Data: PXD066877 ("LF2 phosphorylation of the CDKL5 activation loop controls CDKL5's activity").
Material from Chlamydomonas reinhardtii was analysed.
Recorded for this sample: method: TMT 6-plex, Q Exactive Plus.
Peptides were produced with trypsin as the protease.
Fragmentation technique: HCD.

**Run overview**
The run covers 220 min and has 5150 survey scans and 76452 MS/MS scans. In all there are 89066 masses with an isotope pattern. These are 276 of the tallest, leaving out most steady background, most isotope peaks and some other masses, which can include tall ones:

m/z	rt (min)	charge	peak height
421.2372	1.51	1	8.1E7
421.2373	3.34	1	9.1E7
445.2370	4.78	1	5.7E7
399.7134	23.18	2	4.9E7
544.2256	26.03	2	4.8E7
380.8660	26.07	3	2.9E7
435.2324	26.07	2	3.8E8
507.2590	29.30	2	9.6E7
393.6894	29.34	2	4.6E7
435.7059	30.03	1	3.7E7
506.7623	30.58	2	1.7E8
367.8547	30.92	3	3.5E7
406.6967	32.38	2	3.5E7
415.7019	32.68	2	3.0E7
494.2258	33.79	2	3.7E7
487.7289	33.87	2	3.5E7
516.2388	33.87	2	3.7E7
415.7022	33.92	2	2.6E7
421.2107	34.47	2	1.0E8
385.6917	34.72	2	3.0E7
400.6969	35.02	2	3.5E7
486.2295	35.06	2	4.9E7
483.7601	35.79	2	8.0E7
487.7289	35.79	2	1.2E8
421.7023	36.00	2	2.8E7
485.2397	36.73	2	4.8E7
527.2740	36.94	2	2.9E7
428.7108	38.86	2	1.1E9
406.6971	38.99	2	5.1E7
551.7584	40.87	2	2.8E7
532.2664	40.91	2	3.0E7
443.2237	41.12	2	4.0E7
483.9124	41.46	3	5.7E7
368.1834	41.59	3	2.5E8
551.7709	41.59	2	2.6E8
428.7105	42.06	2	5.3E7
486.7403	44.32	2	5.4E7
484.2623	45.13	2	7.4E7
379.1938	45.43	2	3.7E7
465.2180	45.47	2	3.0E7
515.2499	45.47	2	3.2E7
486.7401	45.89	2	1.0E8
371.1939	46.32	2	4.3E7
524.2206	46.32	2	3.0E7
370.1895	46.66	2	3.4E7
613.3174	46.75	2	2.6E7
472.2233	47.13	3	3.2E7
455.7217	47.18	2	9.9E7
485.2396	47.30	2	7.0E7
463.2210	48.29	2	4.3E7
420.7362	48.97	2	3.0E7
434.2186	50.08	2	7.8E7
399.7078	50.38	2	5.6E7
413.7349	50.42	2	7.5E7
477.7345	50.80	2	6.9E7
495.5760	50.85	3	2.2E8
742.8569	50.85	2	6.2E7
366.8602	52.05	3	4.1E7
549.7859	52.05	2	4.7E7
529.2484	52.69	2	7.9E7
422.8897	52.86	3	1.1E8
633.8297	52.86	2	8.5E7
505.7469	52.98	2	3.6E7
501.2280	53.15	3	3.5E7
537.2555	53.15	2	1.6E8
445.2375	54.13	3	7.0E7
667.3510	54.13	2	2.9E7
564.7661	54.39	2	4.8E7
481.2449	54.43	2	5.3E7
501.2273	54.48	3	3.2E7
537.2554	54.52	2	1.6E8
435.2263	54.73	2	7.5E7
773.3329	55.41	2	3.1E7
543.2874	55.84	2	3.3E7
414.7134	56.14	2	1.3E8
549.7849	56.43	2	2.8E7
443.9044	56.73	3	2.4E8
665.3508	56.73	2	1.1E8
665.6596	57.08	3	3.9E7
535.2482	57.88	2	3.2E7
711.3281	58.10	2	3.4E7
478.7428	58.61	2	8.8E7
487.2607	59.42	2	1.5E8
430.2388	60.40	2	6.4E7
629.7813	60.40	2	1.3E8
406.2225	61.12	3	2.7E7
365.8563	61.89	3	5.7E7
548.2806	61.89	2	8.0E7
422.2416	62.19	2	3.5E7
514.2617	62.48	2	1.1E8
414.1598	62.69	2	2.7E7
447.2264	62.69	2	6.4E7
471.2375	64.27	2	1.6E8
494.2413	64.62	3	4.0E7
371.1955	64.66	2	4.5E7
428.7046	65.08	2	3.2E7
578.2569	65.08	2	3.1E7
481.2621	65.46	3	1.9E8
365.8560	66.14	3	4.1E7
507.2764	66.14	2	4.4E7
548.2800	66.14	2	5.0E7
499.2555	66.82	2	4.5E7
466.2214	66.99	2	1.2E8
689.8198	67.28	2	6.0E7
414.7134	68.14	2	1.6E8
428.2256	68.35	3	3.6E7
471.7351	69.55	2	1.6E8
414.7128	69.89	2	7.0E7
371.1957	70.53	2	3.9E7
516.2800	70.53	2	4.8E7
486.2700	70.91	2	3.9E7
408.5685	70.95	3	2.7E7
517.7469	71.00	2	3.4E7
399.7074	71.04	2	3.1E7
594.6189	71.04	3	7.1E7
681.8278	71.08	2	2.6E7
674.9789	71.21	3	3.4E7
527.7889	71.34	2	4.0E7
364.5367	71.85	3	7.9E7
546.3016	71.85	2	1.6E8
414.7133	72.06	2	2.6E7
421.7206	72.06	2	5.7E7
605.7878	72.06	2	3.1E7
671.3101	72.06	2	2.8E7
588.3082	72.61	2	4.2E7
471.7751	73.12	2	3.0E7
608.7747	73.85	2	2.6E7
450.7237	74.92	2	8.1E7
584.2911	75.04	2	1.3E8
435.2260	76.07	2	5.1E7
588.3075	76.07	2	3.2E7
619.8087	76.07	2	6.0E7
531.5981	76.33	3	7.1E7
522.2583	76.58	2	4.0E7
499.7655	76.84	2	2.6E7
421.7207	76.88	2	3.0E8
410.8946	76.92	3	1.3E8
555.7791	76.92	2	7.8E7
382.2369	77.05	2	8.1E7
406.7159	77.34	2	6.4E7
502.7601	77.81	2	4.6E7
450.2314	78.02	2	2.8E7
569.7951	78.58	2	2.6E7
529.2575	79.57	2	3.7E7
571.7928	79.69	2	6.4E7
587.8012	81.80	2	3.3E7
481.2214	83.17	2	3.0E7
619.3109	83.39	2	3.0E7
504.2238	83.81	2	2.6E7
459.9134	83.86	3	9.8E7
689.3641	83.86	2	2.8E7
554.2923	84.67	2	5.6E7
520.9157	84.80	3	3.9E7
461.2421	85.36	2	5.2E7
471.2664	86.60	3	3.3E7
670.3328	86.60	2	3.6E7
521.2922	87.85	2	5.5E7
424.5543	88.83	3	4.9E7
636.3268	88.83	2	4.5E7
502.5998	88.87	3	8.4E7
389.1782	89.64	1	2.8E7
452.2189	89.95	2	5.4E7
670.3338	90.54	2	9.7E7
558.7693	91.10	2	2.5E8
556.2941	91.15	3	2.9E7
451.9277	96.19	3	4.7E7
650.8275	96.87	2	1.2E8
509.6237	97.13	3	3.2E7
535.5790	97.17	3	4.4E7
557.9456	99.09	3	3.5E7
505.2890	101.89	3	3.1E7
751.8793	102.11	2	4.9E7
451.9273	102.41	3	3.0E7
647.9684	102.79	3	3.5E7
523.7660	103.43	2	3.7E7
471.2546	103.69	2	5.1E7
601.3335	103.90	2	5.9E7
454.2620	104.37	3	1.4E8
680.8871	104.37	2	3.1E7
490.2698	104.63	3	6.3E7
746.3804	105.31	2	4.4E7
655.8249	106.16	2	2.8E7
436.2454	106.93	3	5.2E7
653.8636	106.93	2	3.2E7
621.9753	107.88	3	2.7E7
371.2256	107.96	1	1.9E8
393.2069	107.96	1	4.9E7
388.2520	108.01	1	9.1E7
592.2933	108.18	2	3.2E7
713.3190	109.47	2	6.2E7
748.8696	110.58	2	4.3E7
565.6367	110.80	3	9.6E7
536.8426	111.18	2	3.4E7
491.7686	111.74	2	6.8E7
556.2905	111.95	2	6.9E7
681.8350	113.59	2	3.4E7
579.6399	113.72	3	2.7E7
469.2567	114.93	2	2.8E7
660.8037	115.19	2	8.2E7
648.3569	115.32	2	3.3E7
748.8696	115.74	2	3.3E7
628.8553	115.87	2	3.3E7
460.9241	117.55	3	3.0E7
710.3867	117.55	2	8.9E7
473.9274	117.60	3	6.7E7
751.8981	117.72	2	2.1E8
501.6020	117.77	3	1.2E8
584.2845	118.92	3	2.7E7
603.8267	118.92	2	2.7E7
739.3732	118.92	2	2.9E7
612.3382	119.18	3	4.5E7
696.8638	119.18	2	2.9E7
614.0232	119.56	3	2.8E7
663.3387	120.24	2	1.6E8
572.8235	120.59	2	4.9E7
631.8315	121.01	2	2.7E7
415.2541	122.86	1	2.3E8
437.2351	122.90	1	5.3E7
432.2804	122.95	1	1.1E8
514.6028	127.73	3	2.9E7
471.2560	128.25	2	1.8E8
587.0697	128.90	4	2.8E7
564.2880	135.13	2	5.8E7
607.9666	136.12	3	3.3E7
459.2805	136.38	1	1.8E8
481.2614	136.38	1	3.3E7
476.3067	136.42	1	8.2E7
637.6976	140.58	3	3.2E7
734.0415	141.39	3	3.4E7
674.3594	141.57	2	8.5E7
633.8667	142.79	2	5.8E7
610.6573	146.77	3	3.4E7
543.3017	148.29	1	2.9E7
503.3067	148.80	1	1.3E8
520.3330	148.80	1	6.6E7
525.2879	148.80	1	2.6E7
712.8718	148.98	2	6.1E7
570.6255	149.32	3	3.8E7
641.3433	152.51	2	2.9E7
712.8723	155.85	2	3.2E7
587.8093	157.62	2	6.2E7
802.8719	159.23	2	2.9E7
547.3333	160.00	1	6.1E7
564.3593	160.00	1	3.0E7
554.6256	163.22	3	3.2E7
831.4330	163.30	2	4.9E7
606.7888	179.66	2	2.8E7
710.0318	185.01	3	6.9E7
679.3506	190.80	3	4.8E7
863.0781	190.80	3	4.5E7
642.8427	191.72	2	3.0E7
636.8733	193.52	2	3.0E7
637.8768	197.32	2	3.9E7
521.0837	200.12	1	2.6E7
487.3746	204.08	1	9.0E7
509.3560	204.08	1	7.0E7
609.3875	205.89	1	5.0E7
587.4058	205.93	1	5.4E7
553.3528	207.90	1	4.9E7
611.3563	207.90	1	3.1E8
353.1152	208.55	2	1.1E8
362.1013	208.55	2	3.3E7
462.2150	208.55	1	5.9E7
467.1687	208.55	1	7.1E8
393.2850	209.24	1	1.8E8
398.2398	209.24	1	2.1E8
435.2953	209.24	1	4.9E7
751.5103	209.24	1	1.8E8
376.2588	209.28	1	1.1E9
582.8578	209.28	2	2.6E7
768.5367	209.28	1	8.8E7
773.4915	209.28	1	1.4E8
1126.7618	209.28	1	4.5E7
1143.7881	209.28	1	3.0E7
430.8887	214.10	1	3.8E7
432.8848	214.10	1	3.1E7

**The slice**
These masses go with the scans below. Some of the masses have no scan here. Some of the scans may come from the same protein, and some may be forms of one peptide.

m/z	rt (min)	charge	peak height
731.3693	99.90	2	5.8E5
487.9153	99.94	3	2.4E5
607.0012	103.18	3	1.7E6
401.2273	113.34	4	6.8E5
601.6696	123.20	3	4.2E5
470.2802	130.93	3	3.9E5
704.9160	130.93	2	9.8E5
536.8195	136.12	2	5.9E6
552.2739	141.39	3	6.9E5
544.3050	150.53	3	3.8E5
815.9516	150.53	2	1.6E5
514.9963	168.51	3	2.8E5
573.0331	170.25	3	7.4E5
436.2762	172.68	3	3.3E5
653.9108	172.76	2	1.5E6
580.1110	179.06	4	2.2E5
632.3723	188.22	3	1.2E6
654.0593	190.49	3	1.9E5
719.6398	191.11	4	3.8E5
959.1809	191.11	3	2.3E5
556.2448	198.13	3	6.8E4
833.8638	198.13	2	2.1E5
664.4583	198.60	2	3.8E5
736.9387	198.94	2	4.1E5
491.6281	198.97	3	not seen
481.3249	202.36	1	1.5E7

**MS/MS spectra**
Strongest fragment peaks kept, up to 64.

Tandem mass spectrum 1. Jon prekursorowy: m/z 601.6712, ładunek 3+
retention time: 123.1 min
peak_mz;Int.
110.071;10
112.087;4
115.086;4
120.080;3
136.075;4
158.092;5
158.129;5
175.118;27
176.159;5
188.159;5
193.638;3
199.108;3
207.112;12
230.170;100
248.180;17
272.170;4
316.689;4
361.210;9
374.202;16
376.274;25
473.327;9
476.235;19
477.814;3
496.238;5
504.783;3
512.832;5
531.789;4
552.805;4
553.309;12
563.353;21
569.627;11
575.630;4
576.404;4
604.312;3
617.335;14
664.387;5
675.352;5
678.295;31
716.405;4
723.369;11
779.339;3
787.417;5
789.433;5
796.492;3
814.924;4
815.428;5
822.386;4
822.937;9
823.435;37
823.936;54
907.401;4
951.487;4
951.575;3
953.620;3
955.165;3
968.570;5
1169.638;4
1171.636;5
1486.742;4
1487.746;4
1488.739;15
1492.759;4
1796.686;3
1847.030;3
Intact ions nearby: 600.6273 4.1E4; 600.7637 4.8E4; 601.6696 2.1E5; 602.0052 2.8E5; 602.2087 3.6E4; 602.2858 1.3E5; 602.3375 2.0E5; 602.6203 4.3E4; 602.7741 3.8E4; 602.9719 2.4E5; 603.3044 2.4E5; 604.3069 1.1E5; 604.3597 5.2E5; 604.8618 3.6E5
Proposed peptide: (+229.16)-MDSDTAGYK(+229.16)K(+229.16)
Est. probability: 99%
Close rivals: nothing close
Source protein: Elongation factor Tu, chloroplastic (CHLRE_12g498600v5, A0A2K3D3E1)
Interpreted peaks: 230.170 (whole tag), 678.295 (b4), 376.274 (y1), 563.353 (y6++), 476.235 (b2), 361.210 (b1), 512.832 (y5++), 664.387 (y8++), 907.401 (b7), 136.075 (imm. Y), 953.620 (y4), 779.339 (b5)

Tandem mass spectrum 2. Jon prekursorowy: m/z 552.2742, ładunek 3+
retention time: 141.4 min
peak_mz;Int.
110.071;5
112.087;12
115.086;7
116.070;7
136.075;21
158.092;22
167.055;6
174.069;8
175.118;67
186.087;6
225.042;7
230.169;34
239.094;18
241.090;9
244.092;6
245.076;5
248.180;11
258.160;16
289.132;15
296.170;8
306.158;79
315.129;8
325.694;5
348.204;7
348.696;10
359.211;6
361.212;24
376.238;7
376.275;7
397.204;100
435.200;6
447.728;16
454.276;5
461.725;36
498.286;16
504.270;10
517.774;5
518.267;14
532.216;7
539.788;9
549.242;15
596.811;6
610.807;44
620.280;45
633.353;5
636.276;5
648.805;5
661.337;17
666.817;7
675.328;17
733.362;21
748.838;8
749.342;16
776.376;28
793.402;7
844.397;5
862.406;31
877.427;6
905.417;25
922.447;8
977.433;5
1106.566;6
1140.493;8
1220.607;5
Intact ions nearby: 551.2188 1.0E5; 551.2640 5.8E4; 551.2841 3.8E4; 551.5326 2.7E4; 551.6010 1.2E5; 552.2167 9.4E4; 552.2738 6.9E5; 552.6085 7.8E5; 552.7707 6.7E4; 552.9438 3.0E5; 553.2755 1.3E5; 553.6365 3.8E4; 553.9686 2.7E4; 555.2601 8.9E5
Proposed peptide: (+229.16)-ERYDEIANEMR
Est. probability: 99%
Close rivals: nothing close
Source protein: Elongation factor Tu, chloroplastic (CHLRE_12g498600v5, A0A2K3D3E1)
Interpreted peaks: 397.204 (b4++), 306.158 (y2), 175.118 (y1), 620.280 (y5), 610.807 (b8++), 461.725 (b5++), 230.169 (whole tag), 862.406 (y7), 776.376 (b4-NH3), 905.417 (b5-NH3), 158.092 (y1-NH3), 733.362 (y6), 136.075 (imm. Y), 675.328 (b9++), 258.160 (b2++), 498.286 (b2-NH3), 549.242 (y4), 289.132 (y2-NH3), 518.267 (b6++), 112.087 (imm. R-NH3), 922.447 (b5), 1140.493 (y9), 315.129 (ANE internal), 532.216 (y4-NH3), 793.402 (b4), 666.817 (b9-NH3++), 359.211 (b1), 1106.566 (b7), 186.087 (AN internal), 435.200 (y3), 244.092 (NE internal), 977.433 (y8), 1220.607 (b8), 648.805 (y10++), 844.397 (y7-H2O), 245.076 (DE internal)

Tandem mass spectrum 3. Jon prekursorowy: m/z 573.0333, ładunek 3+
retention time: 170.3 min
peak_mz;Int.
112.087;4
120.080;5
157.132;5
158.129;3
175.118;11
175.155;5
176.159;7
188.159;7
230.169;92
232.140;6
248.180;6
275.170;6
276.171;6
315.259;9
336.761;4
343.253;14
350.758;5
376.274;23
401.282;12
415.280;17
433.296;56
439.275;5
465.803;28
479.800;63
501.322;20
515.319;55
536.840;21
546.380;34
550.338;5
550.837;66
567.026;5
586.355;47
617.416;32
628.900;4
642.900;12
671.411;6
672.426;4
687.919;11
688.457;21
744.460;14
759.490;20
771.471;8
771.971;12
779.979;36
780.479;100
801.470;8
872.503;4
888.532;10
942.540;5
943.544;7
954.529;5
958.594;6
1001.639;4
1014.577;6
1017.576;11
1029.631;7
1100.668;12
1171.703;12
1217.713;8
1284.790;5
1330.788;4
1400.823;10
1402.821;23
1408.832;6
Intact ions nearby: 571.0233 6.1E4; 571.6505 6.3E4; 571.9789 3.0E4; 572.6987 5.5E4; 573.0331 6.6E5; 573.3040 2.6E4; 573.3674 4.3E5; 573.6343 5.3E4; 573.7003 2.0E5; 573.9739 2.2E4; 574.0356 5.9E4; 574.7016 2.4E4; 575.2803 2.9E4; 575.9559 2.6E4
Proposed peptide: (+229.16)-LK(+229.16)EEAAALGK(+229.16)
Est. probability: 99%
Close rivals: nothing close
Source protein: Elongation factor Tu, chloroplastic (CHLRE_12g498600v5, A0A2K3D3E1)
Interpreted peaks: 230.169 (whole tag), 550.837 (b6++), 479.800 (b4++), 433.296 (y2), 515.319 (b5++), 586.355 (b7++), 546.380 (y3), 617.416 (y4), 376.274 (y1), 688.457 (y5), 759.490 (y6), 415.280 (b3++), 343.253 (b1), 1171.703 (b7), 1100.668 (b6), 642.900 (b8++), 1017.576 (y8), 687.919 (y9++), 888.532 (y7), 315.259 (a1), 1029.631 (b5), 671.411 (b9++), 958.594 (b4), 1284.790 (b8), 350.758 (b2++), 567.026 (prec-H2O+++), 1001.639 (a5)

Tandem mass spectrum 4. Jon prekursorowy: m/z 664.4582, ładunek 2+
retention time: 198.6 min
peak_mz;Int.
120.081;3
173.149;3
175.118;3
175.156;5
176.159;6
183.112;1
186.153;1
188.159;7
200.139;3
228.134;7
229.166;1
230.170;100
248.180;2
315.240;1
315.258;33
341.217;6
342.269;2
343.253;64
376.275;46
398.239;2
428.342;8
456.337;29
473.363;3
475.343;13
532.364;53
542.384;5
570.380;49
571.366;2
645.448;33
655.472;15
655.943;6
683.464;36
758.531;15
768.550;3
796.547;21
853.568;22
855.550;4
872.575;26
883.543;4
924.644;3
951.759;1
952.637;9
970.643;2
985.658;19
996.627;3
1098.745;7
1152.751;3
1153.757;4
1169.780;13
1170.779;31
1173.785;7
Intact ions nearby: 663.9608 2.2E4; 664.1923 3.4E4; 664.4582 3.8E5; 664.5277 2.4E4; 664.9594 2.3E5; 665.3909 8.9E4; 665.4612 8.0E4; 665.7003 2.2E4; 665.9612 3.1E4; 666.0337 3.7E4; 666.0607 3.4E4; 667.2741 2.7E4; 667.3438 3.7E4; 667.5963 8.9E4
Proposed peptide: (+229.16)-LINLLGVK(+229.16)
Est. probability: 99%
Close rivals: nothing close
Source protein: Elongation factor Tu, chloroplastic (CHLRE_12g498600v5, A0A2K3D3E1)
Interpreted peaks: 230.170 (whole tag), 343.253 (b1), 532.364 (y3), 570.380 (b3), 376.275 (y1), 683.464 (b4), 315.258 (a1), 645.448 (y4), 456.337 (b2), 872.575 (y6), 853.568 (b6), 796.547 (b5), 985.658 (y7), 758.531 (y5), 655.472 (a4), 475.343 (y2), 952.637 (b7), 428.342 (a2), 228.134 (IN internal), 655.943 (prec-NH3++), 341.217 (INL internal), 542.384 (a3), 855.550 (y6-NH3), 924.644 (a7), 200.139 (IN-CO internal), 768.550 (a5), 398.239 (NLLG internal)

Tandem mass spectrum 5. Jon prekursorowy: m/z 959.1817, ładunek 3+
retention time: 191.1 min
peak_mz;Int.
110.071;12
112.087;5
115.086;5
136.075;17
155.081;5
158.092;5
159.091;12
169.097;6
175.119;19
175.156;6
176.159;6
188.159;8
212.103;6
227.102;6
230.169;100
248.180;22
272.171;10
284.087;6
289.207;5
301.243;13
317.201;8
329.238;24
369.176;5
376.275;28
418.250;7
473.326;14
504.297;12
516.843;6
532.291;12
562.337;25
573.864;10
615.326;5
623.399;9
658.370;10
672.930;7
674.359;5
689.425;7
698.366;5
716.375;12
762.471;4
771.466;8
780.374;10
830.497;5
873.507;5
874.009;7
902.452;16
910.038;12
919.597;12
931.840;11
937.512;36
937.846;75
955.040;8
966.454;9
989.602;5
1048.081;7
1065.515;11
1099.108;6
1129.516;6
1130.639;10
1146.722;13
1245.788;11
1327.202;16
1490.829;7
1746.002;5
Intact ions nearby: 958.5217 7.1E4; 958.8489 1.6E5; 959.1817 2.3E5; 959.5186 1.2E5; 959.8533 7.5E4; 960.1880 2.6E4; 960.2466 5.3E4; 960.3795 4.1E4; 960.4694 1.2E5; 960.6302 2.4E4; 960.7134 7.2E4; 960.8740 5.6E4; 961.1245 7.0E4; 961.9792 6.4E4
Proposed peptide: (+229.16)-STNM(+15.99)TWYSGQEVVNLK(+229.16)GEK(+229.16) as its M+1 isotope
Est. probability: 99%
Close rivals: nothing close
Source protein: Elongation factor Tu, chloroplastic (CHLRE_12g498600v5, A0A2K3D3E1)
Interpreted peaks: 230.169 (whole tag), 937.846 (prec-CH4SO+++ isotope), 937.512 (prec-CH4SO+++), 376.275 (y1), 562.337 (y3), 136.075 (imm. Y), 902.452 (b6-CH4SO), 1146.722 (y6), 919.597 (y4), 504.297 (a3), 716.375 (b5-CH4SO), 159.091 (imm. W), 532.291 (b3), 1065.515 (b7-CH4SO), 1245.788 (y7), 780.374 (b5), 573.864 (y6++), 966.454 (b6), 623.399 (y7++), 317.201 (b1), 955.040 (y13++), 874.009 (y12++ isotope), 672.930 (y8++), 1048.081 (y14++), 418.250 (b2), 516.843 (y5++), 1129.516 (b7), 1746.002 (y12), 289.207 (a1), 615.326 (b4-CH4SO), 873.507 (y12++)

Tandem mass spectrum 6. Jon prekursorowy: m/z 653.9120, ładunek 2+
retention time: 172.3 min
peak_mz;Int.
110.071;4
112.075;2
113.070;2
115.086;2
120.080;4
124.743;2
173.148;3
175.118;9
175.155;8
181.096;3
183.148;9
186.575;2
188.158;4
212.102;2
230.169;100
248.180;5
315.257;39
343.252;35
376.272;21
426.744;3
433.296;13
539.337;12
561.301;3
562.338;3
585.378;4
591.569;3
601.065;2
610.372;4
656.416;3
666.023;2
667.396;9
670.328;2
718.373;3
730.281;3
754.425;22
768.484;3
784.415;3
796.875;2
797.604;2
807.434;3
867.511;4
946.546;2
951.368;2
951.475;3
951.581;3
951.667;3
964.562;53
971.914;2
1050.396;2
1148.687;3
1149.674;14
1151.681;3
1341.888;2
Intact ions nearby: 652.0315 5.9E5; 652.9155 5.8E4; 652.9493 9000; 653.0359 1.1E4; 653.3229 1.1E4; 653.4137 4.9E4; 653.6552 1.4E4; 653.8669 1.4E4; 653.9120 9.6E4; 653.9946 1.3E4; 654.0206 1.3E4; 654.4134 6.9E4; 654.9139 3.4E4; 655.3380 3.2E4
Proposed peptide: (+229.16)-LPISGAYK(+229.16)
Est. probability: 99%
Close rivals: nothing close
Source protein: Elongation factor Tu, chloroplastic (CHLRE_12g498600v5, A0A2K3D3E1)
Interpreted peaks: 230.169 (whole tag), 964.562 (y7), 315.257 (a1), 343.252 (b1), 754.425 (y5), 376.272 (y1), 539.337 (y2), 667.396 (y4), 867.511 (y6), 610.372 (y3), 768.484 (b6), 946.546 (y7-H2O)

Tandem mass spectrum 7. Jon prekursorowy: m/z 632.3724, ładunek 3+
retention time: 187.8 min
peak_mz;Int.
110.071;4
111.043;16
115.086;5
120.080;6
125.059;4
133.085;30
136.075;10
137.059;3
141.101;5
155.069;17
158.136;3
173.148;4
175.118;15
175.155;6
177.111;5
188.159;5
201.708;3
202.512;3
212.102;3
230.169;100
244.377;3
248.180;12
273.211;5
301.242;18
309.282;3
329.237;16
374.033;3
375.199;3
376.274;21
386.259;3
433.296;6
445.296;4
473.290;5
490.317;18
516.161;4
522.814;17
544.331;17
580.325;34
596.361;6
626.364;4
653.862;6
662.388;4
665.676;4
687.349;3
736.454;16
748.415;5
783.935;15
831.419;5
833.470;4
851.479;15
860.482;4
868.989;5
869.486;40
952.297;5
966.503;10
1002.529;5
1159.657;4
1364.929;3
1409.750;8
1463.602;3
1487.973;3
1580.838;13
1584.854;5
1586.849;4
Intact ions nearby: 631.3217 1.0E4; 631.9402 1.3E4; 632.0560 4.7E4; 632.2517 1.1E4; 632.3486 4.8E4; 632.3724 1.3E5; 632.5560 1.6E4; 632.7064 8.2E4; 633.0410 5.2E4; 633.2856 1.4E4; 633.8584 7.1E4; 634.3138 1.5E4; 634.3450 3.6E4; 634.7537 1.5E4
Proposed peptide: (+229.16)-VGWK(+229.16)DDFVNK(+229.16)
Est. probability: 99%
Close rivals: nothing close
Source protein: Elongation factor Tu, chloroplastic (CHLRE_12g498600v5, A0A2K3D3E1)
Interpreted peaks: 230.169 (whole tag), 580.325 (b6++), 376.274 (y1), 490.317 (y2), 301.242 (a1), 522.814 (b5++), 736.454 (y4), 329.237 (b1), 783.935 (y9++), 851.479 (y5), 966.503 (y6), 120.080 (imm. F), 653.862 (b7++), 473.290 (y2-NH3), 626.364 (prec-H2O+++), 662.388 (y7++), 833.470 (y5-H2O), 1159.657 (b6), 386.259 (b2)

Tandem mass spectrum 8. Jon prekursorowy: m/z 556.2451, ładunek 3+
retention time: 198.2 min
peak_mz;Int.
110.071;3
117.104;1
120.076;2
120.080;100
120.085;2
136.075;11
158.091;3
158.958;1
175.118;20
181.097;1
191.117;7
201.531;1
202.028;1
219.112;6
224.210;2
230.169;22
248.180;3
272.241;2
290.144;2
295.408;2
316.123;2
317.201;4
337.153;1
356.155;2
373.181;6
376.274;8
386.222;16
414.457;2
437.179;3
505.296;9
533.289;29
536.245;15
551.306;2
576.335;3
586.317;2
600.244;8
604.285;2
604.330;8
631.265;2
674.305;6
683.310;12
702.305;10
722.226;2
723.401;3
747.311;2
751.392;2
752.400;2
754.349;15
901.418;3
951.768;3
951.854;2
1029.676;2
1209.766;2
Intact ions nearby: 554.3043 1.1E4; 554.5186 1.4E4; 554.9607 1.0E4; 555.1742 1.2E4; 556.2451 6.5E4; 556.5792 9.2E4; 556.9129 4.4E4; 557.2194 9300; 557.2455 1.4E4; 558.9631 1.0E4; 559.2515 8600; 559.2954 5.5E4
Proposed peptide: (+229.16)-SS(+79.97)FAFAFYM(+15.99)DR
Est. probability: 95%
Close rivals: nothing close
Source protein: Elongation factor Tu, chloroplastic (CHLRE_12g498600v5, A0A2K3D3E1)
Interpreted peaks: 120.080 (imm. F), 533.289 (b3-H3PO4), 230.169 (whole tag), 175.118 (y1), 386.222 (b2-H3PO4), 536.245 (y4-CH4SO), 754.349 (y6-CH4SO), 683.310 (y5-CH4SO), 136.075 (imm. Y), 702.305 (b4), 600.244 (y4), 604.330 (b4-H3PO4), 191.117 (FA-CO internal), 219.112 (FA internal), 373.181 (y3-CH4SO), 674.305 (a4), 317.201 (b1), 437.179 (y3), 901.418 (y7-CH4SO), 158.091 (y1-NH3), 631.265 (b3), 290.144 (y2), 747.311 (y5), 751.392 (b5-H3PO4)

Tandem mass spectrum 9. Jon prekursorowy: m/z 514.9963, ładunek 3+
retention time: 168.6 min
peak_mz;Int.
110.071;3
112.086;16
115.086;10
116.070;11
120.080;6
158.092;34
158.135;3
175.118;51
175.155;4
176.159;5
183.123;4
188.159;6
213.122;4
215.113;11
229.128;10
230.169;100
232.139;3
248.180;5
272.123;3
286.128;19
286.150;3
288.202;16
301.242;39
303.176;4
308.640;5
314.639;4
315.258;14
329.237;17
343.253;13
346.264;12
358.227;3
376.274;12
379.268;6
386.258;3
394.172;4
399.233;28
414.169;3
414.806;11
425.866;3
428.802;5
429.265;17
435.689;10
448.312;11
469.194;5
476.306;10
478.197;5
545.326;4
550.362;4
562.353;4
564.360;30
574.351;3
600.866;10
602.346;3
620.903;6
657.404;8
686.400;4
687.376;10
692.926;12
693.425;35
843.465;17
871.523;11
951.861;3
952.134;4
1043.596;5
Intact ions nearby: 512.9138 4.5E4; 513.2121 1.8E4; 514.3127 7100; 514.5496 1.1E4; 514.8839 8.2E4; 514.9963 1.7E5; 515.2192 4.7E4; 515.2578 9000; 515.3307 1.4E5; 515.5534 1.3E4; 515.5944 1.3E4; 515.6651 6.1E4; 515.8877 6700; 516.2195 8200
Proposed peptide: (+229.16)-IK(+229.16)GVGDVLAGR
Est. probability: 99%
Close rivals: nothing close
Source protein: Elongation factor Tu, chloroplastic (CHLRE_12g498600v5, A0A2K3D3E1)
Interpreted peaks: 230.169 (whole tag), 175.118 (y1), 158.092 (y1-NH3), 564.360 (b7++), 399.233 (y4-NH3), 843.465 (y9), 112.086 (imm. R-NH3), 315.258 (a1), 343.253 (b1), 448.312 (b5-H2O++), 215.113 (y2-NH3), 600.866 (y10++), 687.376 (y7), 620.903 (b8++), 379.268 (b3++), 428.802 (b4++), 303.176 (y3), 286.150 (y3-NH3), 272.123 (VGD internal), 232.139 (y2)

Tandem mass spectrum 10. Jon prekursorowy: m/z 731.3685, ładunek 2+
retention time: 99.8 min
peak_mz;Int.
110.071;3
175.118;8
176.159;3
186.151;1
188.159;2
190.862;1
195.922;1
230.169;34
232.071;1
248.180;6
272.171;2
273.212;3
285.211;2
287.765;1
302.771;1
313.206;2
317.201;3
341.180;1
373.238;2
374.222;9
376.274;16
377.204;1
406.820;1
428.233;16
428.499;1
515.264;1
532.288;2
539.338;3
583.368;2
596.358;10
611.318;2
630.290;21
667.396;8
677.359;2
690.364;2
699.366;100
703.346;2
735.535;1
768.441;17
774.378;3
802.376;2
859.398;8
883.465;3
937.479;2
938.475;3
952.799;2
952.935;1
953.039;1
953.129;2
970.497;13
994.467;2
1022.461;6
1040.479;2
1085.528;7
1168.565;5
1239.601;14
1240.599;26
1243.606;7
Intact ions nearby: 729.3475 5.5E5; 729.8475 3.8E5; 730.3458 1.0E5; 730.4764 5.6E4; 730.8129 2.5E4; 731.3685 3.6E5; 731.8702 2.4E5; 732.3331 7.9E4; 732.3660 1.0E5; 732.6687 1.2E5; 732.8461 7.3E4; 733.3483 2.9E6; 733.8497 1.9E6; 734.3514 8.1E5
Proposed peptide: (+229.16)-M(+15.99)DSDTAGYK(+229.16)
Est. probability: 99%
Close rivals: nothing close
Source protein: Elongation factor Tu, chloroplastic (CHLRE_12g498600v5, A0A2K3D3E1)
Interpreted peaks: 699.366 (prec-CH4SO++), 230.169 (whole tag), 630.290 (b4-CH4SO), 768.441 (y5), 428.233 (b2-CH4SO), 376.274 (y1), 970.497 (y7), 596.358 (y3), 859.398 (b7-CH4SO), 667.396 (y4), 1085.528 (y8), 1022.461 (b8-CH4SO), 539.338 (y2), 883.465 (y6), 802.376 (b6-CH4SO), 515.264 (b3-CH4SO), 377.204 (b1)

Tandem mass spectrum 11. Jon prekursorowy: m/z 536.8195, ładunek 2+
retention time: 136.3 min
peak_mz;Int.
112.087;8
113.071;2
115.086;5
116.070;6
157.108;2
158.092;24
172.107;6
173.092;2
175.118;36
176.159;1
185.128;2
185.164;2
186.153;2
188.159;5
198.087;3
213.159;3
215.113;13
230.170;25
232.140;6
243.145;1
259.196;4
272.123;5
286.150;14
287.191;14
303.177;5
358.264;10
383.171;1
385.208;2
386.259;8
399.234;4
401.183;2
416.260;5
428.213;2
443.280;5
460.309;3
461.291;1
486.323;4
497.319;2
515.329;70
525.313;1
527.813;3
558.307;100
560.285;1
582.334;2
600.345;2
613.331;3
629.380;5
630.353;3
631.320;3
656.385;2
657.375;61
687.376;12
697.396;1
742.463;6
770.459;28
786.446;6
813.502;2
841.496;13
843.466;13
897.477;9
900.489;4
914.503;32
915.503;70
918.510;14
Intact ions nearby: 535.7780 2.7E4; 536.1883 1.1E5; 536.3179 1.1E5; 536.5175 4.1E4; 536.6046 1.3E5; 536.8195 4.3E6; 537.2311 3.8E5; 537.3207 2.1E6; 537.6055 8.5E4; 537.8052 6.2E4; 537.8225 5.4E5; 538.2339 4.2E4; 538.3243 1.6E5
Relative to scan 9, the neutral mass is about 470.34 Da lighter. Shared peaks include scan 9's y1, y2, y3 and y7.
Proposed peptide: (+229.16)-GVGDVLAGR
Est. probability: 99%
Close rivals: nothing close
Source protein: Elongation factor Tu, chloroplastic (CHLRE_12g498600v5, A0A2K3D3E1)
Interpreted peaks: 558.307 (b4), 515.329 (y5), 657.375 (b5), 175.118 (y1), 770.459 (b6), 230.170 (whole tag), 158.092 (y1-NH3), 286.150 (y3-NH3), 287.191 (b1), 215.113 (y2-NH3), 841.496 (b7), 687.376 (y7), 358.264 (a2), 386.259 (b2), 112.087 (imm. R-NH3), 786.446 (y8), 232.140 (y2), 742.463 (a6), 303.177 (y3), 629.380 (a5), 416.260 (y4), 443.280 (b3), 272.123 (VGD internal), 259.196 (a1), 399.234 (y4-NH3), 527.813 (prec-H2O++), 213.159 (VL internal), 630.353 (y6), 613.331 (y6-NH3), 185.128 (LA internal), 813.502 (a7), 157.108 (y1-H2O), 185.164 (VL-CO internal), 385.208 (GDVL internal)

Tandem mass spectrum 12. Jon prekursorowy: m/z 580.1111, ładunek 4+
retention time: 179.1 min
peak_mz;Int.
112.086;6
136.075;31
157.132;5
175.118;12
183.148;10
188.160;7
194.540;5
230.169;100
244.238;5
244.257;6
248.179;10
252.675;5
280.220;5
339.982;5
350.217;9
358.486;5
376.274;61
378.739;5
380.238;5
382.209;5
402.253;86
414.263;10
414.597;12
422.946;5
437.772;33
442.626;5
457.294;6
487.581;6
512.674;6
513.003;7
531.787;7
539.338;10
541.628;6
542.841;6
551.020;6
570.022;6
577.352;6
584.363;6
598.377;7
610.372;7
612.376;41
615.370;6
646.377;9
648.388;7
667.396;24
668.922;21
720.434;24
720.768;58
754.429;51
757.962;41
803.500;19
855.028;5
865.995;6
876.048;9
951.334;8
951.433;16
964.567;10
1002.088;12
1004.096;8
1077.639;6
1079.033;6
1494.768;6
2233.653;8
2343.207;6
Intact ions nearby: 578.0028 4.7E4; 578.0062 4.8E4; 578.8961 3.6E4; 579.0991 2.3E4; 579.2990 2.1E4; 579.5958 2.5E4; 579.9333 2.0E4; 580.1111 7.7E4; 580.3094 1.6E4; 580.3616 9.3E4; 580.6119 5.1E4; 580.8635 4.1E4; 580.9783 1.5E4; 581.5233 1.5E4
Compared with scan 6, this peptide measures about 1010.61 Da heavier. The peaks in common include that scan's y1, y2, y3, y4, y5 and y7.
Proposed peptide: (+229.16)-K(+229.16)TDAPLRLPISGAYK(+229.16)
Est. probability: 99%
Close rivals: nothing close
Source protein: Elongation factor Tu, chloroplastic (CHLRE_12g498600v5, A0A2K3D3E1)
Interpreted peaks: 230.169 (whole tag), 402.253 (b3++), 376.274 (y1), 754.429 (y5), 757.962 (y12++), 612.376 (b7-NH3++), 437.772 (b4++), 136.075 (imm. Y), 667.396 (y4), 668.922 (b8-NH3++), 803.500 (b3), 414.597 (b7+++ isotope), 539.338 (y2), 964.567 (y7), 414.263 (b7+++), 610.372 (y3), 112.086 (imm. R-NH3), 1077.639 (y8), 542.841 (b6++), 865.995 (y14++), 551.020 (b11+++), 570.022 (b12+++)

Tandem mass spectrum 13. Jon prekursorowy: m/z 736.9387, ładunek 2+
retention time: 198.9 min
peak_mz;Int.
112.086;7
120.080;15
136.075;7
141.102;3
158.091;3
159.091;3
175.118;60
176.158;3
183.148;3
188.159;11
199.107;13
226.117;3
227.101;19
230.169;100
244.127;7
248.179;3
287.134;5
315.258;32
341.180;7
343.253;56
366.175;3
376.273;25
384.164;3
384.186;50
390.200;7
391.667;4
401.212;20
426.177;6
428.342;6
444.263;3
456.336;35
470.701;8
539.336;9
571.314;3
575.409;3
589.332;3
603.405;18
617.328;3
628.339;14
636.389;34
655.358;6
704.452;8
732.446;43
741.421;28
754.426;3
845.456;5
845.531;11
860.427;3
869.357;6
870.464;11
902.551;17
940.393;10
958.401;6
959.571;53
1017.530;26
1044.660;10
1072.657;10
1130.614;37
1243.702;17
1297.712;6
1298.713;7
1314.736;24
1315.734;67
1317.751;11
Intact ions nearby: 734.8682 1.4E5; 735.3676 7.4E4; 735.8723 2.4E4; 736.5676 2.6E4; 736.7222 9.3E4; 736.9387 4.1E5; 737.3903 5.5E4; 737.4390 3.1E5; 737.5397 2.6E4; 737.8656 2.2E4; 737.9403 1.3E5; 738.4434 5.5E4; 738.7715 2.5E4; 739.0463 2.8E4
Proposed peptide: (+229.16)-LLFELGGIPER
Est. probability: 99%
Close rivals: nothing close
Source protein: Elongation factor Tu, chloroplastic (CHLRE_12g498600v5, A0A2K3D3E1)
Interpreted peaks: 230.169 (whole tag), 175.118 (y1), 343.253 (b1), 959.571 (b7), 384.186 (y3-NH3), 732.446 (b4), 1130.614 (y10), 456.336 (b2), 315.258 (a1), 741.421 (y7), 1017.530 (y9), 401.212 (y3), 227.101 (PE internal), 603.405 (b3), 902.551 (b6), 120.080 (imm. F), 628.339 (y6), 199.107 (PE-CO internal), 845.531 (b5), 870.464 (y8), 1044.660 (a8), 1072.657 (b8), 704.452 (a4), 112.086 (imm. R-NH3), 390.200 (LFE internal), 428.342 (a2), 287.134 (y2-NH3), 158.091 (y1-NH3), 571.314 (y5), 575.409 (a3)

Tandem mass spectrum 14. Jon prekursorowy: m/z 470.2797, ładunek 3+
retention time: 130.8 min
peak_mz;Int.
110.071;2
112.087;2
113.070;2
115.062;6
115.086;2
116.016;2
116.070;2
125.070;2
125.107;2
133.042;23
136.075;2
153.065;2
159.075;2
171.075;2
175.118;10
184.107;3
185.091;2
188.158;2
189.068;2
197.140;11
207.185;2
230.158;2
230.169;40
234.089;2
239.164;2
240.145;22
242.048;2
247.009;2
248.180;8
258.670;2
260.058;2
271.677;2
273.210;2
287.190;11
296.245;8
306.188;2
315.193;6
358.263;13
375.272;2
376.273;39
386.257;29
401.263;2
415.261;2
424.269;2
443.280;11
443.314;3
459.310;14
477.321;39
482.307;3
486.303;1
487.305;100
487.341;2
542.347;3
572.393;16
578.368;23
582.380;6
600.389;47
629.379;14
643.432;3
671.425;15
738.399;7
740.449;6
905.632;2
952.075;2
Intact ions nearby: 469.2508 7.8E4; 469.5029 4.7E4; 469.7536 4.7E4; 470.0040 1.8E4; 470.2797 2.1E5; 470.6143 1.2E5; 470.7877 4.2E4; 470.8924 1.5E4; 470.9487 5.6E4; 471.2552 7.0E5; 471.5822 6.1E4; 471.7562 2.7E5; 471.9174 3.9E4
Proposed peptide: (+229.16)-GVTIAC(+57.02)TTK(+229.16)
Est. probability: 99%
Close rivals: nothing close
Source protein: Elongation factor Tu, chloroplastic (CHLRE_12g498600v5, A0A2K3D3E1)
Interpreted peaks: 487.305 (b3), 600.389 (b4), 230.169 (whole tag), 477.321 (y2), 376.273 (y1), 386.257 (b2), 578.368 (y3), 133.042 (imm. C(cam)), 572.393 (a4), 671.425 (b5), 459.310 (a3), 358.263 (a2), 287.190 (b1), 738.399 (y4), 582.380 (b4-H2O), 643.432 (a5), 239.164 (y2++), 230.158 (y2-H2O++)

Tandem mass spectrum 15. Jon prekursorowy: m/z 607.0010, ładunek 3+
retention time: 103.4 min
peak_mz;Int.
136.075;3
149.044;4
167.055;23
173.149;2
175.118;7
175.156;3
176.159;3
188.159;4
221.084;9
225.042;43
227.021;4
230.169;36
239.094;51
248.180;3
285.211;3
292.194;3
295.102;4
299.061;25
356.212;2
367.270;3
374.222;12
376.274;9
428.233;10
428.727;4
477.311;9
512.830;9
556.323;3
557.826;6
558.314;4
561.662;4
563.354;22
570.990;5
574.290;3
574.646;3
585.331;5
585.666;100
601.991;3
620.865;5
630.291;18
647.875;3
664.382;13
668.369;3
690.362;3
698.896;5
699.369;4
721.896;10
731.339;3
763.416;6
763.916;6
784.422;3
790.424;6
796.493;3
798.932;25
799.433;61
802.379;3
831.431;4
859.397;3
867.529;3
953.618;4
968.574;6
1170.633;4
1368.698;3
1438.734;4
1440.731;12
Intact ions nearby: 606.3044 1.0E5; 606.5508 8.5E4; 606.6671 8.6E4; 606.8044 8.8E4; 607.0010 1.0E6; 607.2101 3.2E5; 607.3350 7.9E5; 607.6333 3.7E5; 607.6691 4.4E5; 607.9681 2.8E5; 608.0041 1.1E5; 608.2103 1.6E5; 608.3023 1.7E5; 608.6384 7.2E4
Relative to scan 1, the neutral mass is about 15.99 Da heavier. The peaks in common include scan 1's y1, y4, y5++, y6++ and y8++.
Proposed peptide: (+229.16)-M(+15.99)DSDTAGYK(+229.16)K(+229.16)
Est. probability: 90%
Close rivals: nothing close
Source protein: Elongation factor Tu, chloroplastic (CHLRE_12g498600v5, A0A2K3D3E1)
Interpreted peaks: 585.666 (prec-CH4SO+++), 230.169 (whole tag), 563.354 (y6++), 630.291 (b4-CH4SO), 664.382 (y8++), 721.896 (y9++), 428.233 (b2-CH4SO), 512.830 (y5++), 376.274 (y1), 477.311 (y4++), 620.865 (y7++), 953.618 (y4), 136.075 (imm. Y), 802.379 (b6-CH4SO), 367.270 (y2++), 859.397 (b7-CH4SO), 731.339 (b5-CH4SO)

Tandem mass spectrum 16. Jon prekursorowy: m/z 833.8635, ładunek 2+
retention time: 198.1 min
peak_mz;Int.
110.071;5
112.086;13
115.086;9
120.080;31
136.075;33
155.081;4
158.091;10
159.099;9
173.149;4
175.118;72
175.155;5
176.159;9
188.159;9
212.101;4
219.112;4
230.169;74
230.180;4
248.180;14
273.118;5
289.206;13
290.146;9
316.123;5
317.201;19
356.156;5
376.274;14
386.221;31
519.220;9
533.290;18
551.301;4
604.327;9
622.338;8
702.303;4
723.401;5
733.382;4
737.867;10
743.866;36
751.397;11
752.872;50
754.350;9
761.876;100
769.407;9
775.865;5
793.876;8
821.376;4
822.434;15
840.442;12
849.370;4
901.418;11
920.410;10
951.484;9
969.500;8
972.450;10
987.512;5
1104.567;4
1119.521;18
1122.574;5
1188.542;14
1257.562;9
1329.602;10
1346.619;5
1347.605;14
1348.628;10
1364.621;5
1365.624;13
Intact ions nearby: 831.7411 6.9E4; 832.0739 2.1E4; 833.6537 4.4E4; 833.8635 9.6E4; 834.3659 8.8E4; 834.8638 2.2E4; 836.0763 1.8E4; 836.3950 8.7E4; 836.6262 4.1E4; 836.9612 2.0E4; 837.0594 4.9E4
Same neutral mass as scan 8, in a different charge state and at about the same time. Recurring here: scan 8's b1, b4, y1 and y2.
Proposed peptide: (+229.16)-SS(+79.97)FAFAFYM(+15.99)DR
Est. probability: 98%
Close rivals: nothing close
Source protein: Elongation factor Tu, chloroplastic (CHLRE_12g498600v5, A0A2K3D3E1)
Interpreted peaks: 230.169 (whole tag), 175.118 (y1), 136.075 (imm. Y), 386.221 (b2-H3PO4), 120.080 (imm. F), 317.201 (b1), 533.290 (b3-H3PO4), 1119.521 (y9-CH4SO), 822.434 (b6-H3PO4), 112.086 (imm. R-NH3), 289.206 (a1), 751.397 (b5-H3PO4), 901.418 (y7-CH4SO), 920.410 (b6), 972.450 (y8-CH4SO), 158.091 (y1-NH3), 754.350 (y6-CH4SO), 290.146 (y2), 604.327 (b4-H3PO4), 969.500 (b7-H3PO4), 273.118 (y2-NH3), 849.370 (b5), 702.303 (b4), 821.376 (a5)

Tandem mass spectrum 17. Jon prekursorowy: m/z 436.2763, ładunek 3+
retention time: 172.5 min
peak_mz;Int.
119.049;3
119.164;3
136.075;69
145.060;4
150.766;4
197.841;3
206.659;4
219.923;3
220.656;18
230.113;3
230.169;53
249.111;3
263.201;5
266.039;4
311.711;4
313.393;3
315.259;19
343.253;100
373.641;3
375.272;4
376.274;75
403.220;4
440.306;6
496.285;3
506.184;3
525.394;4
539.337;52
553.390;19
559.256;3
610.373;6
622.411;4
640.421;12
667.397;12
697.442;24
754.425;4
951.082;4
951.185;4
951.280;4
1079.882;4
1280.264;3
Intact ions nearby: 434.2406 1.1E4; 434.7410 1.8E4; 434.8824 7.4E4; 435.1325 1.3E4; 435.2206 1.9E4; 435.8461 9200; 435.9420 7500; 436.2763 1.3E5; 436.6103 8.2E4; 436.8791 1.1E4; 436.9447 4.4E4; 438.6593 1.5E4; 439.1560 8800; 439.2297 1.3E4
Same neutral mass as scan 6, at another charge and at about the same time. Recurring here: that scan's b1, y1, y2, y3, y4 and y5.
Proposed peptide: (+229.16)-LPISGAYK(+229.16)
Est. probability: 99%
Close rivals: nothing close
Source protein: Elongation factor Tu, chloroplastic (CHLRE_12g498600v5, A0A2K3D3E1)
Interpreted peaks: 343.253 (b1), 376.274 (y1), 136.075 (imm. Y), 230.169 (whole tag), 539.337 (y2), 697.442 (b5), 553.390 (b3), 315.259 (a1), 667.397 (y4), 640.421 (b4), 440.306 (b2), 610.373 (y3), 754.425 (y5), 622.411 (b4-H2O), 525.394 (a3), 145.060 (SG internal)

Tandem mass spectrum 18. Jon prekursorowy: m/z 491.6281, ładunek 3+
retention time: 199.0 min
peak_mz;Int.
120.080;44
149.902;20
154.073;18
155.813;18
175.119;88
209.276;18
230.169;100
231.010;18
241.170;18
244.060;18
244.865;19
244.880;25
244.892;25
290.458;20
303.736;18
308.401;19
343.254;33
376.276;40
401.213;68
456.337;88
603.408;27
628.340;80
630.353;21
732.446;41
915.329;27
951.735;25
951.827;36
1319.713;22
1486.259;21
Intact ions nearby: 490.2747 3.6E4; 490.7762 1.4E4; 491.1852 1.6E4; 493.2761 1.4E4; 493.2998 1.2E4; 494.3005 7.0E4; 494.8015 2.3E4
Same neutral mass as scan 13, at another charge and at about the same time. The peaks in common include scan 13's b1, b2, b3, b4, y1, y3 and y6.
Proposed peptide: (+229.16)-LLFELGGIPER
Est. probability: 99%
Close rivals: nothing close
Source protein: Elongation factor Tu, chloroplastic (CHLRE_12g498600v5, A0A2K3D3E1)
Interpreted peaks: 230.169 (whole tag), 175.119 (y1), 456.337 (b2), 628.340 (y6), 401.213 (y3), 120.080 (imm. F), 732.446 (b4), 343.254 (b1), 603.408 (b3)

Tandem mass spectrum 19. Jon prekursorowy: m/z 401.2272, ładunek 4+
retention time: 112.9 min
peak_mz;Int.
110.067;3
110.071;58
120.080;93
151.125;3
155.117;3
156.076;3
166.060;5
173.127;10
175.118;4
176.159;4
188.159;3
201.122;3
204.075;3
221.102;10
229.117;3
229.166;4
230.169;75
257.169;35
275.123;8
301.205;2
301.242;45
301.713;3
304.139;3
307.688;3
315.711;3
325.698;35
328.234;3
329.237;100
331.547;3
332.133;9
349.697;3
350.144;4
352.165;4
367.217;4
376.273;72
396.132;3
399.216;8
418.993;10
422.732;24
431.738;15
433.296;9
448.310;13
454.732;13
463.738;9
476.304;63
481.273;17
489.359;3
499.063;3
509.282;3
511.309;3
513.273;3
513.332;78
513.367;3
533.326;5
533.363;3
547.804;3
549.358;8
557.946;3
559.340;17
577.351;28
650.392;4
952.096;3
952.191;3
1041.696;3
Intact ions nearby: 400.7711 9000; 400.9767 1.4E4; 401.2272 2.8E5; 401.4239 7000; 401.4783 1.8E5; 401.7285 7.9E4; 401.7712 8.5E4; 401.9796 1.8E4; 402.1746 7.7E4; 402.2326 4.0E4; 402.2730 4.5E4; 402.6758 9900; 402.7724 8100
Proposed peptide: (+229.16)-VFTVEM(+15.99)HHK(+229.16)
Est. probability: 99%
Close rivals: nothing close
Source protein: Elongation factor Tu, chloroplastic (CHLRE_12g498600v5, A0A2K3D3E1)
Interpreted peaks: 329.237 (b1), 120.080 (imm. F), 513.332 (y2), 230.169 (whole tag), 376.273 (y1), 476.304 (b2), 110.071 (imm. H), 301.242 (a1), 325.698 (y3++), 257.169 (y2++), 577.351 (b3), 481.273 (y6-CH4SO++), 559.340 (b3-H2O), 431.738 (y5-CH4SO++), 448.310 (a2), 454.732 (y5-H2O++), 173.127 (TV-CO internal), 463.738 (y5++), 399.216 (y4++), 549.358 (a3), 275.123 (HH internal), 367.217 (y4-CH4SO++), 650.392 (y3), 513.273 (y6++), 229.117 (VE internal), 201.122 (TV internal)

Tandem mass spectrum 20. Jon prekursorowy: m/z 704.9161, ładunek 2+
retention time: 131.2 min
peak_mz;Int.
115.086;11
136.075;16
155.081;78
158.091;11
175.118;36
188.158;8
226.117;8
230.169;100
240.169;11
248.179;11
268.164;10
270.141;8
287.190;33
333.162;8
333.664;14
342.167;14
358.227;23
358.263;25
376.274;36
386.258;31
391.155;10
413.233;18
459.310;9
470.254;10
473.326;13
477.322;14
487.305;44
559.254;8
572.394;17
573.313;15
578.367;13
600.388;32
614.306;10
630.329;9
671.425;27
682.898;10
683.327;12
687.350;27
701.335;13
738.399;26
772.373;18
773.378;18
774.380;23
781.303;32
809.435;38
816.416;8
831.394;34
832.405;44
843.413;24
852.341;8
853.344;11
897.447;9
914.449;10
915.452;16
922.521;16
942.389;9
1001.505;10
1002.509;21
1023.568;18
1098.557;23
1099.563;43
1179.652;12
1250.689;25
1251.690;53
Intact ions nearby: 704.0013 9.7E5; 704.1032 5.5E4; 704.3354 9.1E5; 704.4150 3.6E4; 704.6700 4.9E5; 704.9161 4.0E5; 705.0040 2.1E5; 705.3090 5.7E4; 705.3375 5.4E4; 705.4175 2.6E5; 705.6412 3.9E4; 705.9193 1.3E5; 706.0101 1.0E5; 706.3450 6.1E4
The same neutral mass as scan 14, at another charge and at about the same time. The peaks in common include that scan's b2, b3, b4, b5, y1, y2, y3 and y4.
Proposed peptide: (+229.16)-GVTIAC(+57.02)TTK(+229.16)
Est. probability: 99%
Close rivals: nothing close
Source protein: Elongation factor Tu, chloroplastic (CHLRE_12g498600v5, A0A2K3D3E1)
Interpreted peaks: 230.169 (whole tag), 487.305 (b3), 809.435 (y5), 376.274 (y1), 287.190 (b1), 600.388 (b4), 386.258 (b2), 671.425 (b5), 738.399 (y4), 358.263 (a2), 1023.568 (y7), 572.394 (a4), 922.521 (y6), 477.322 (y2), 578.367 (y3), 459.310 (a3)

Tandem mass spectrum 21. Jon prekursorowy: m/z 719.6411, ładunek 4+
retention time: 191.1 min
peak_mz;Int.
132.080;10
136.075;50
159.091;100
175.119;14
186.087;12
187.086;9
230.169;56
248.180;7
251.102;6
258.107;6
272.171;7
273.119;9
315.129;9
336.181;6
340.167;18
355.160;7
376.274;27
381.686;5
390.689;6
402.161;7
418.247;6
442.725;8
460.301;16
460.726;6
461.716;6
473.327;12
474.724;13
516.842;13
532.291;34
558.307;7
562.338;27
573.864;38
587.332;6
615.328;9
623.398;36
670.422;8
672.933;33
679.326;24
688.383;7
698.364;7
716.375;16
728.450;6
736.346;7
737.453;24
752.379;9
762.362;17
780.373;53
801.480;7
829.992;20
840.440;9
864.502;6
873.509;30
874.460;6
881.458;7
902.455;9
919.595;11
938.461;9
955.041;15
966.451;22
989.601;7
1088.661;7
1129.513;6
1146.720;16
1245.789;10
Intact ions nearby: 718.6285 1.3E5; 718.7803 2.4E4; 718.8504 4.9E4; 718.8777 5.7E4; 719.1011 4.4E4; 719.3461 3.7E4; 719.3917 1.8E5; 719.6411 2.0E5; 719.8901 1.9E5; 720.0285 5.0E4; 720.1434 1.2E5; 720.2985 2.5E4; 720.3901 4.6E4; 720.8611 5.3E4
Proposed peptide: (+229.16)-STNM(+15.99)TWYSGQEVVNLK(+229.16)GEK(+229.16) as its M+1 isotope
Est. probability: 99%
Close rivals: nothing close
Source protein: Elongation factor Tu, chloroplastic (CHLRE_12g498600v5, A0A2K3D3E1)
Interpreted peaks: 159.091 (imm. W), 230.169 (whole tag), 780.373 (b5), 136.075 (imm. Y), 573.864 (y6++), 623.398 (y7++), 532.291 (b3), 672.933 (y8++), 873.509 (y12++), 562.338 (y3), 376.274 (y1), 737.453 (y9++), 679.326 (b4), 966.451 (b6), 829.992 (y11++), 762.362 (b5-H2O), 1146.720 (y6), 460.301 (y4++), 716.375 (b5-CH4SO), 955.041 (y13++), 516.842 (y5++), 186.087 (GQ internal), 919.595 (y4), 1245.789 (y7), 315.129 (GQE internal), 615.328 (b4-CH4SO), 752.379 (a5), 273.119 (SGQ internal), 938.461 (a6), 902.455 (b6-CH4SO), 402.161 (SGQE internal), 801.480 (y10++), 258.107 (QE internal), 1129.513 (b7), 418.247 (b2), 251.102 (YS internal), 864.502 (y12-H2O++), 728.450 (y9-H2O++)

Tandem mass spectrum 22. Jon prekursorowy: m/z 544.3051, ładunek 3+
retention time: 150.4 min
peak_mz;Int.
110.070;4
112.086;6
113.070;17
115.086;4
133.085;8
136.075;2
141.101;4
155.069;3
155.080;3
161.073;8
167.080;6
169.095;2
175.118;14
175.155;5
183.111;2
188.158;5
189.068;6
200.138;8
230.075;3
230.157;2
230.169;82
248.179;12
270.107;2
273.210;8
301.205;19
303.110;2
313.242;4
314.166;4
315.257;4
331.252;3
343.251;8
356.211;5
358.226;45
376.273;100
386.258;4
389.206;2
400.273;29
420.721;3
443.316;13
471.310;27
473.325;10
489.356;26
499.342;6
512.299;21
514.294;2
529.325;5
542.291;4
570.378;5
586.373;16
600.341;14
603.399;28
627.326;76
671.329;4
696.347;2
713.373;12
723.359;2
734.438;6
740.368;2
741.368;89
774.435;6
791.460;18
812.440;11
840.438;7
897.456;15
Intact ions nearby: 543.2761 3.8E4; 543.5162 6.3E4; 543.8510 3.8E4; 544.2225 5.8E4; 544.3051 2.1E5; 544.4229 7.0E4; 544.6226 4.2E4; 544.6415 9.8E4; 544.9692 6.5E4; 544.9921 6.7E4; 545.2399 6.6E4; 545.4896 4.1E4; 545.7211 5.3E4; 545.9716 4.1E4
Proposed peptide: (+229.16)-AGPGDNVGMNIK(+229.16)
Est. probability: 99%
Close rivals: nothing close
Source protein: Elongation factor Tu, chloroplastic (CHLRE_12g498600v5, A0A2K3D3E1)
Interpreted peaks: 376.273 (y1), 741.368 (b6), 230.169 (whole tag), 627.326 (b5), 358.226 (b2), 603.399 (y3), 489.356 (y2), 512.299 (b4), 301.205 (b1), 791.460 (y5), 586.373 (y3-NH3), 897.456 (b8), 713.373 (a6), 812.440 (a7), 273.210 (a1), 161.073 (GM-CO internal), 840.438 (b7), 189.068 (GM internal), 774.435 (y5-NH3), 734.438 (y4), 230.075 (DN internal), 155.080 (GP internal), 270.107 (PGD internal), 723.359 (b6-H2O), 303.110 (GMN internal)

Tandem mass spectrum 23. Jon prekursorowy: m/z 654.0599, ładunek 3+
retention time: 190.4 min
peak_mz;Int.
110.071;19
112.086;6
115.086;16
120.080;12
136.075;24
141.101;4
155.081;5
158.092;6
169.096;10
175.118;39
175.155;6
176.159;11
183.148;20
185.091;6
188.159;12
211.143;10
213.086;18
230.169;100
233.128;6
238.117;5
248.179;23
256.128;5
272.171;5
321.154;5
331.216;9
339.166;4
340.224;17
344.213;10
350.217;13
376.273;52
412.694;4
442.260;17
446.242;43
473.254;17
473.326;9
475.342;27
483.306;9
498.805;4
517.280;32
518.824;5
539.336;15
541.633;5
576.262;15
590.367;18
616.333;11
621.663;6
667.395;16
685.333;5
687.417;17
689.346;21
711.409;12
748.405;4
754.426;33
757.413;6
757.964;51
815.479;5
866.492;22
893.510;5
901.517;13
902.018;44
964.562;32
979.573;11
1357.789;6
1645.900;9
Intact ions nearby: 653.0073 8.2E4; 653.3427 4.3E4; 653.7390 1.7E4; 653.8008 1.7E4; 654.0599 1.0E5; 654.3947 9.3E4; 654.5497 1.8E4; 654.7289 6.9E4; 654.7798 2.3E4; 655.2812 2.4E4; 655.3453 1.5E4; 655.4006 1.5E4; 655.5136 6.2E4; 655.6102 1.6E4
Compared with scan 12, the neutral mass is about 357.26 Da lighter. Shared peaks include that scan's y1, y2, y4, y5, y7 and y12++. Moved by the same mass: scan 12's b3 to 446.242 (b2 here).
Proposed peptide: (+229.16)-TDAPLRLPISGAYK(+229.16)
Est. probability: 99%
Close rivals: nothing close
Source protein: Elongation factor Tu, chloroplastic (CHLRE_12g498600v5, A0A2K3D3E1)
Interpreted peaks: 230.169 (whole tag), 376.273 (y1), 757.964 (y12++), 446.242 (b2), 754.426 (y5), 964.562 (y7), 517.280 (b3), 136.075 (imm. Y), 866.492 (b6-NH3), 442.260 (b6++), 667.395 (y4), 539.336 (y2), 711.409 (b12++), 979.573 (b7-NH3), 331.216 (b1), 112.086 (imm. R-NH3), 815.479 (y13++), 498.805 (b7++)

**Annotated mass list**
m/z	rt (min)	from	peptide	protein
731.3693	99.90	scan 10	(+229.16)-M(+15.99)DSDTAGYK(+229.16)	Elongation factor Tu, chloroplastic (A0A2K3D3E1)
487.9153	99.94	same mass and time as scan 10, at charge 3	(+229.16)-M(+15.99)DSDTAGYK(+229.16)	Elongation factor Tu, chloroplastic (A0A2K3D3E1)
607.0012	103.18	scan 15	(+229.16)-M(+15.99)DSDTAGYK(+229.16)K(+229.16)	Elongation factor Tu, chloroplastic (A0A2K3D3E1)
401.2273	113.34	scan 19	(+229.16)-VFTVEM(+15.99)HHK(+229.16)	Elongation factor Tu, chloroplastic (A0A2K3D3E1)
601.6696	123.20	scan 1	(+229.16)-MDSDTAGYK(+229.16)K(+229.16)	Elongation factor Tu, chloroplastic (A0A2K3D3E1)
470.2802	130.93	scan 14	(+229.16)-GVTIAC(+57.02)TTK(+229.16)	Elongation factor Tu, chloroplastic (A0A2K3D3E1)
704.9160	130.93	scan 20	(+229.16)-GVTIAC(+57.02)TTK(+229.16)	Elongation factor Tu, chloroplastic (A0A2K3D3E1)
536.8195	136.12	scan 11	(+229.16)-GVGDVLAGR	Elongation factor Tu, chloroplastic (A0A2K3D3E1)
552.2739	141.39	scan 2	(+229.16)-ERYDEIANEMR	Elongation factor Tu, chloroplastic (A0A2K3D3E1)
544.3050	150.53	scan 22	(+229.16)-AGPGDNVGMNIK(+229.16)	Elongation factor Tu, chloroplastic (A0A2K3D3E1)
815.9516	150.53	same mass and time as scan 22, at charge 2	(+229.16)-AGPGDNVGMNIK(+229.16)	Elongation factor Tu, chloroplastic (A0A2K3D3E1)
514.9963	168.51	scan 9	(+229.16)-IK(+229.16)GVGDVLAGR	Elongation factor Tu, chloroplastic (A0A2K3D3E1)
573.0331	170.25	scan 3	(+229.16)-LK(+229.16)EEAAALGK(+229.16)	Elongation factor Tu, chloroplastic (A0A2K3D3E1)
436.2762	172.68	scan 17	(+229.16)-LPISGAYK(+229.16)	Elongation factor Tu, chloroplastic (A0A2K3D3E1)
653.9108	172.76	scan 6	(+229.16)-LPISGAYK(+229.16)	Elongation factor Tu, chloroplastic (A0A2K3D3E1)
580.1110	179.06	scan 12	(+229.16)-K(+229.16)TDAPLRLPISGAYK(+229.16)	Elongation factor Tu, chloroplastic (A0A2K3D3E1)
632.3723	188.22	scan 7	(+229.16)-VGWK(+229.16)DDFVNK(+229.16)	Elongation factor Tu, chloroplastic (A0A2K3D3E1)
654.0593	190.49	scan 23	(+229.16)-TDAPLRLPISGAYK(+229.16)	Elongation factor Tu, chloroplastic (A0A2K3D3E1)
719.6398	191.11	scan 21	(+229.16)-STNM(+15.99)TWYSGQEVVNLK(+229.16)GEK(+229.16) as its M+1 isotope	Elongation factor Tu, chloroplastic (A0A2K3D3E1)
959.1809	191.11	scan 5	(+229.16)-STNM(+15.99)TWYSGQEVVNLK(+229.16)GEK(+229.16) as its M+1 isotope	Elongation factor Tu, chloroplastic (A0A2K3D3E1)
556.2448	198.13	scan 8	(+229.16)-SS(+79.97)FAFAFYM(+15.99)DR	Elongation factor Tu, chloroplastic (A0A2K3D3E1)
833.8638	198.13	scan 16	(+229.16)-SS(+79.97)FAFAFYM(+15.99)DR	Elongation factor Tu, chloroplastic (A0A2K3D3E1)
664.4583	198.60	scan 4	(+229.16)-LINLLGVK(+229.16)	Elongation factor Tu, chloroplastic (A0A2K3D3E1)
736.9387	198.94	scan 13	(+229.16)-LLFELGGIPER	Elongation factor Tu, chloroplastic (A0A2K3D3E1)
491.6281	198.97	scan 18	(+229.16)-LLFELGGIPER	Elongation factor Tu, chloroplastic (A0A2K3D3E1)
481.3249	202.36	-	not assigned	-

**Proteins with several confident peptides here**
- Scans 1, 2, 3, 4, 5, 6, 7, 8, 9, 10, 11, 12, 13, 14, 15, 16, 17, 18, 19, 20, 21, 22 and 23: 17 peptides of Elongation factor Tu, chloroplastic (CHLRE_12g498600v5, A0A2K3D3E1). These scans cover residues 66-76, 81-101, 109-117, 185-192, 201-221, 227-236, 255-273, 293-318, 346-354 and 359-370 of its 502 residues.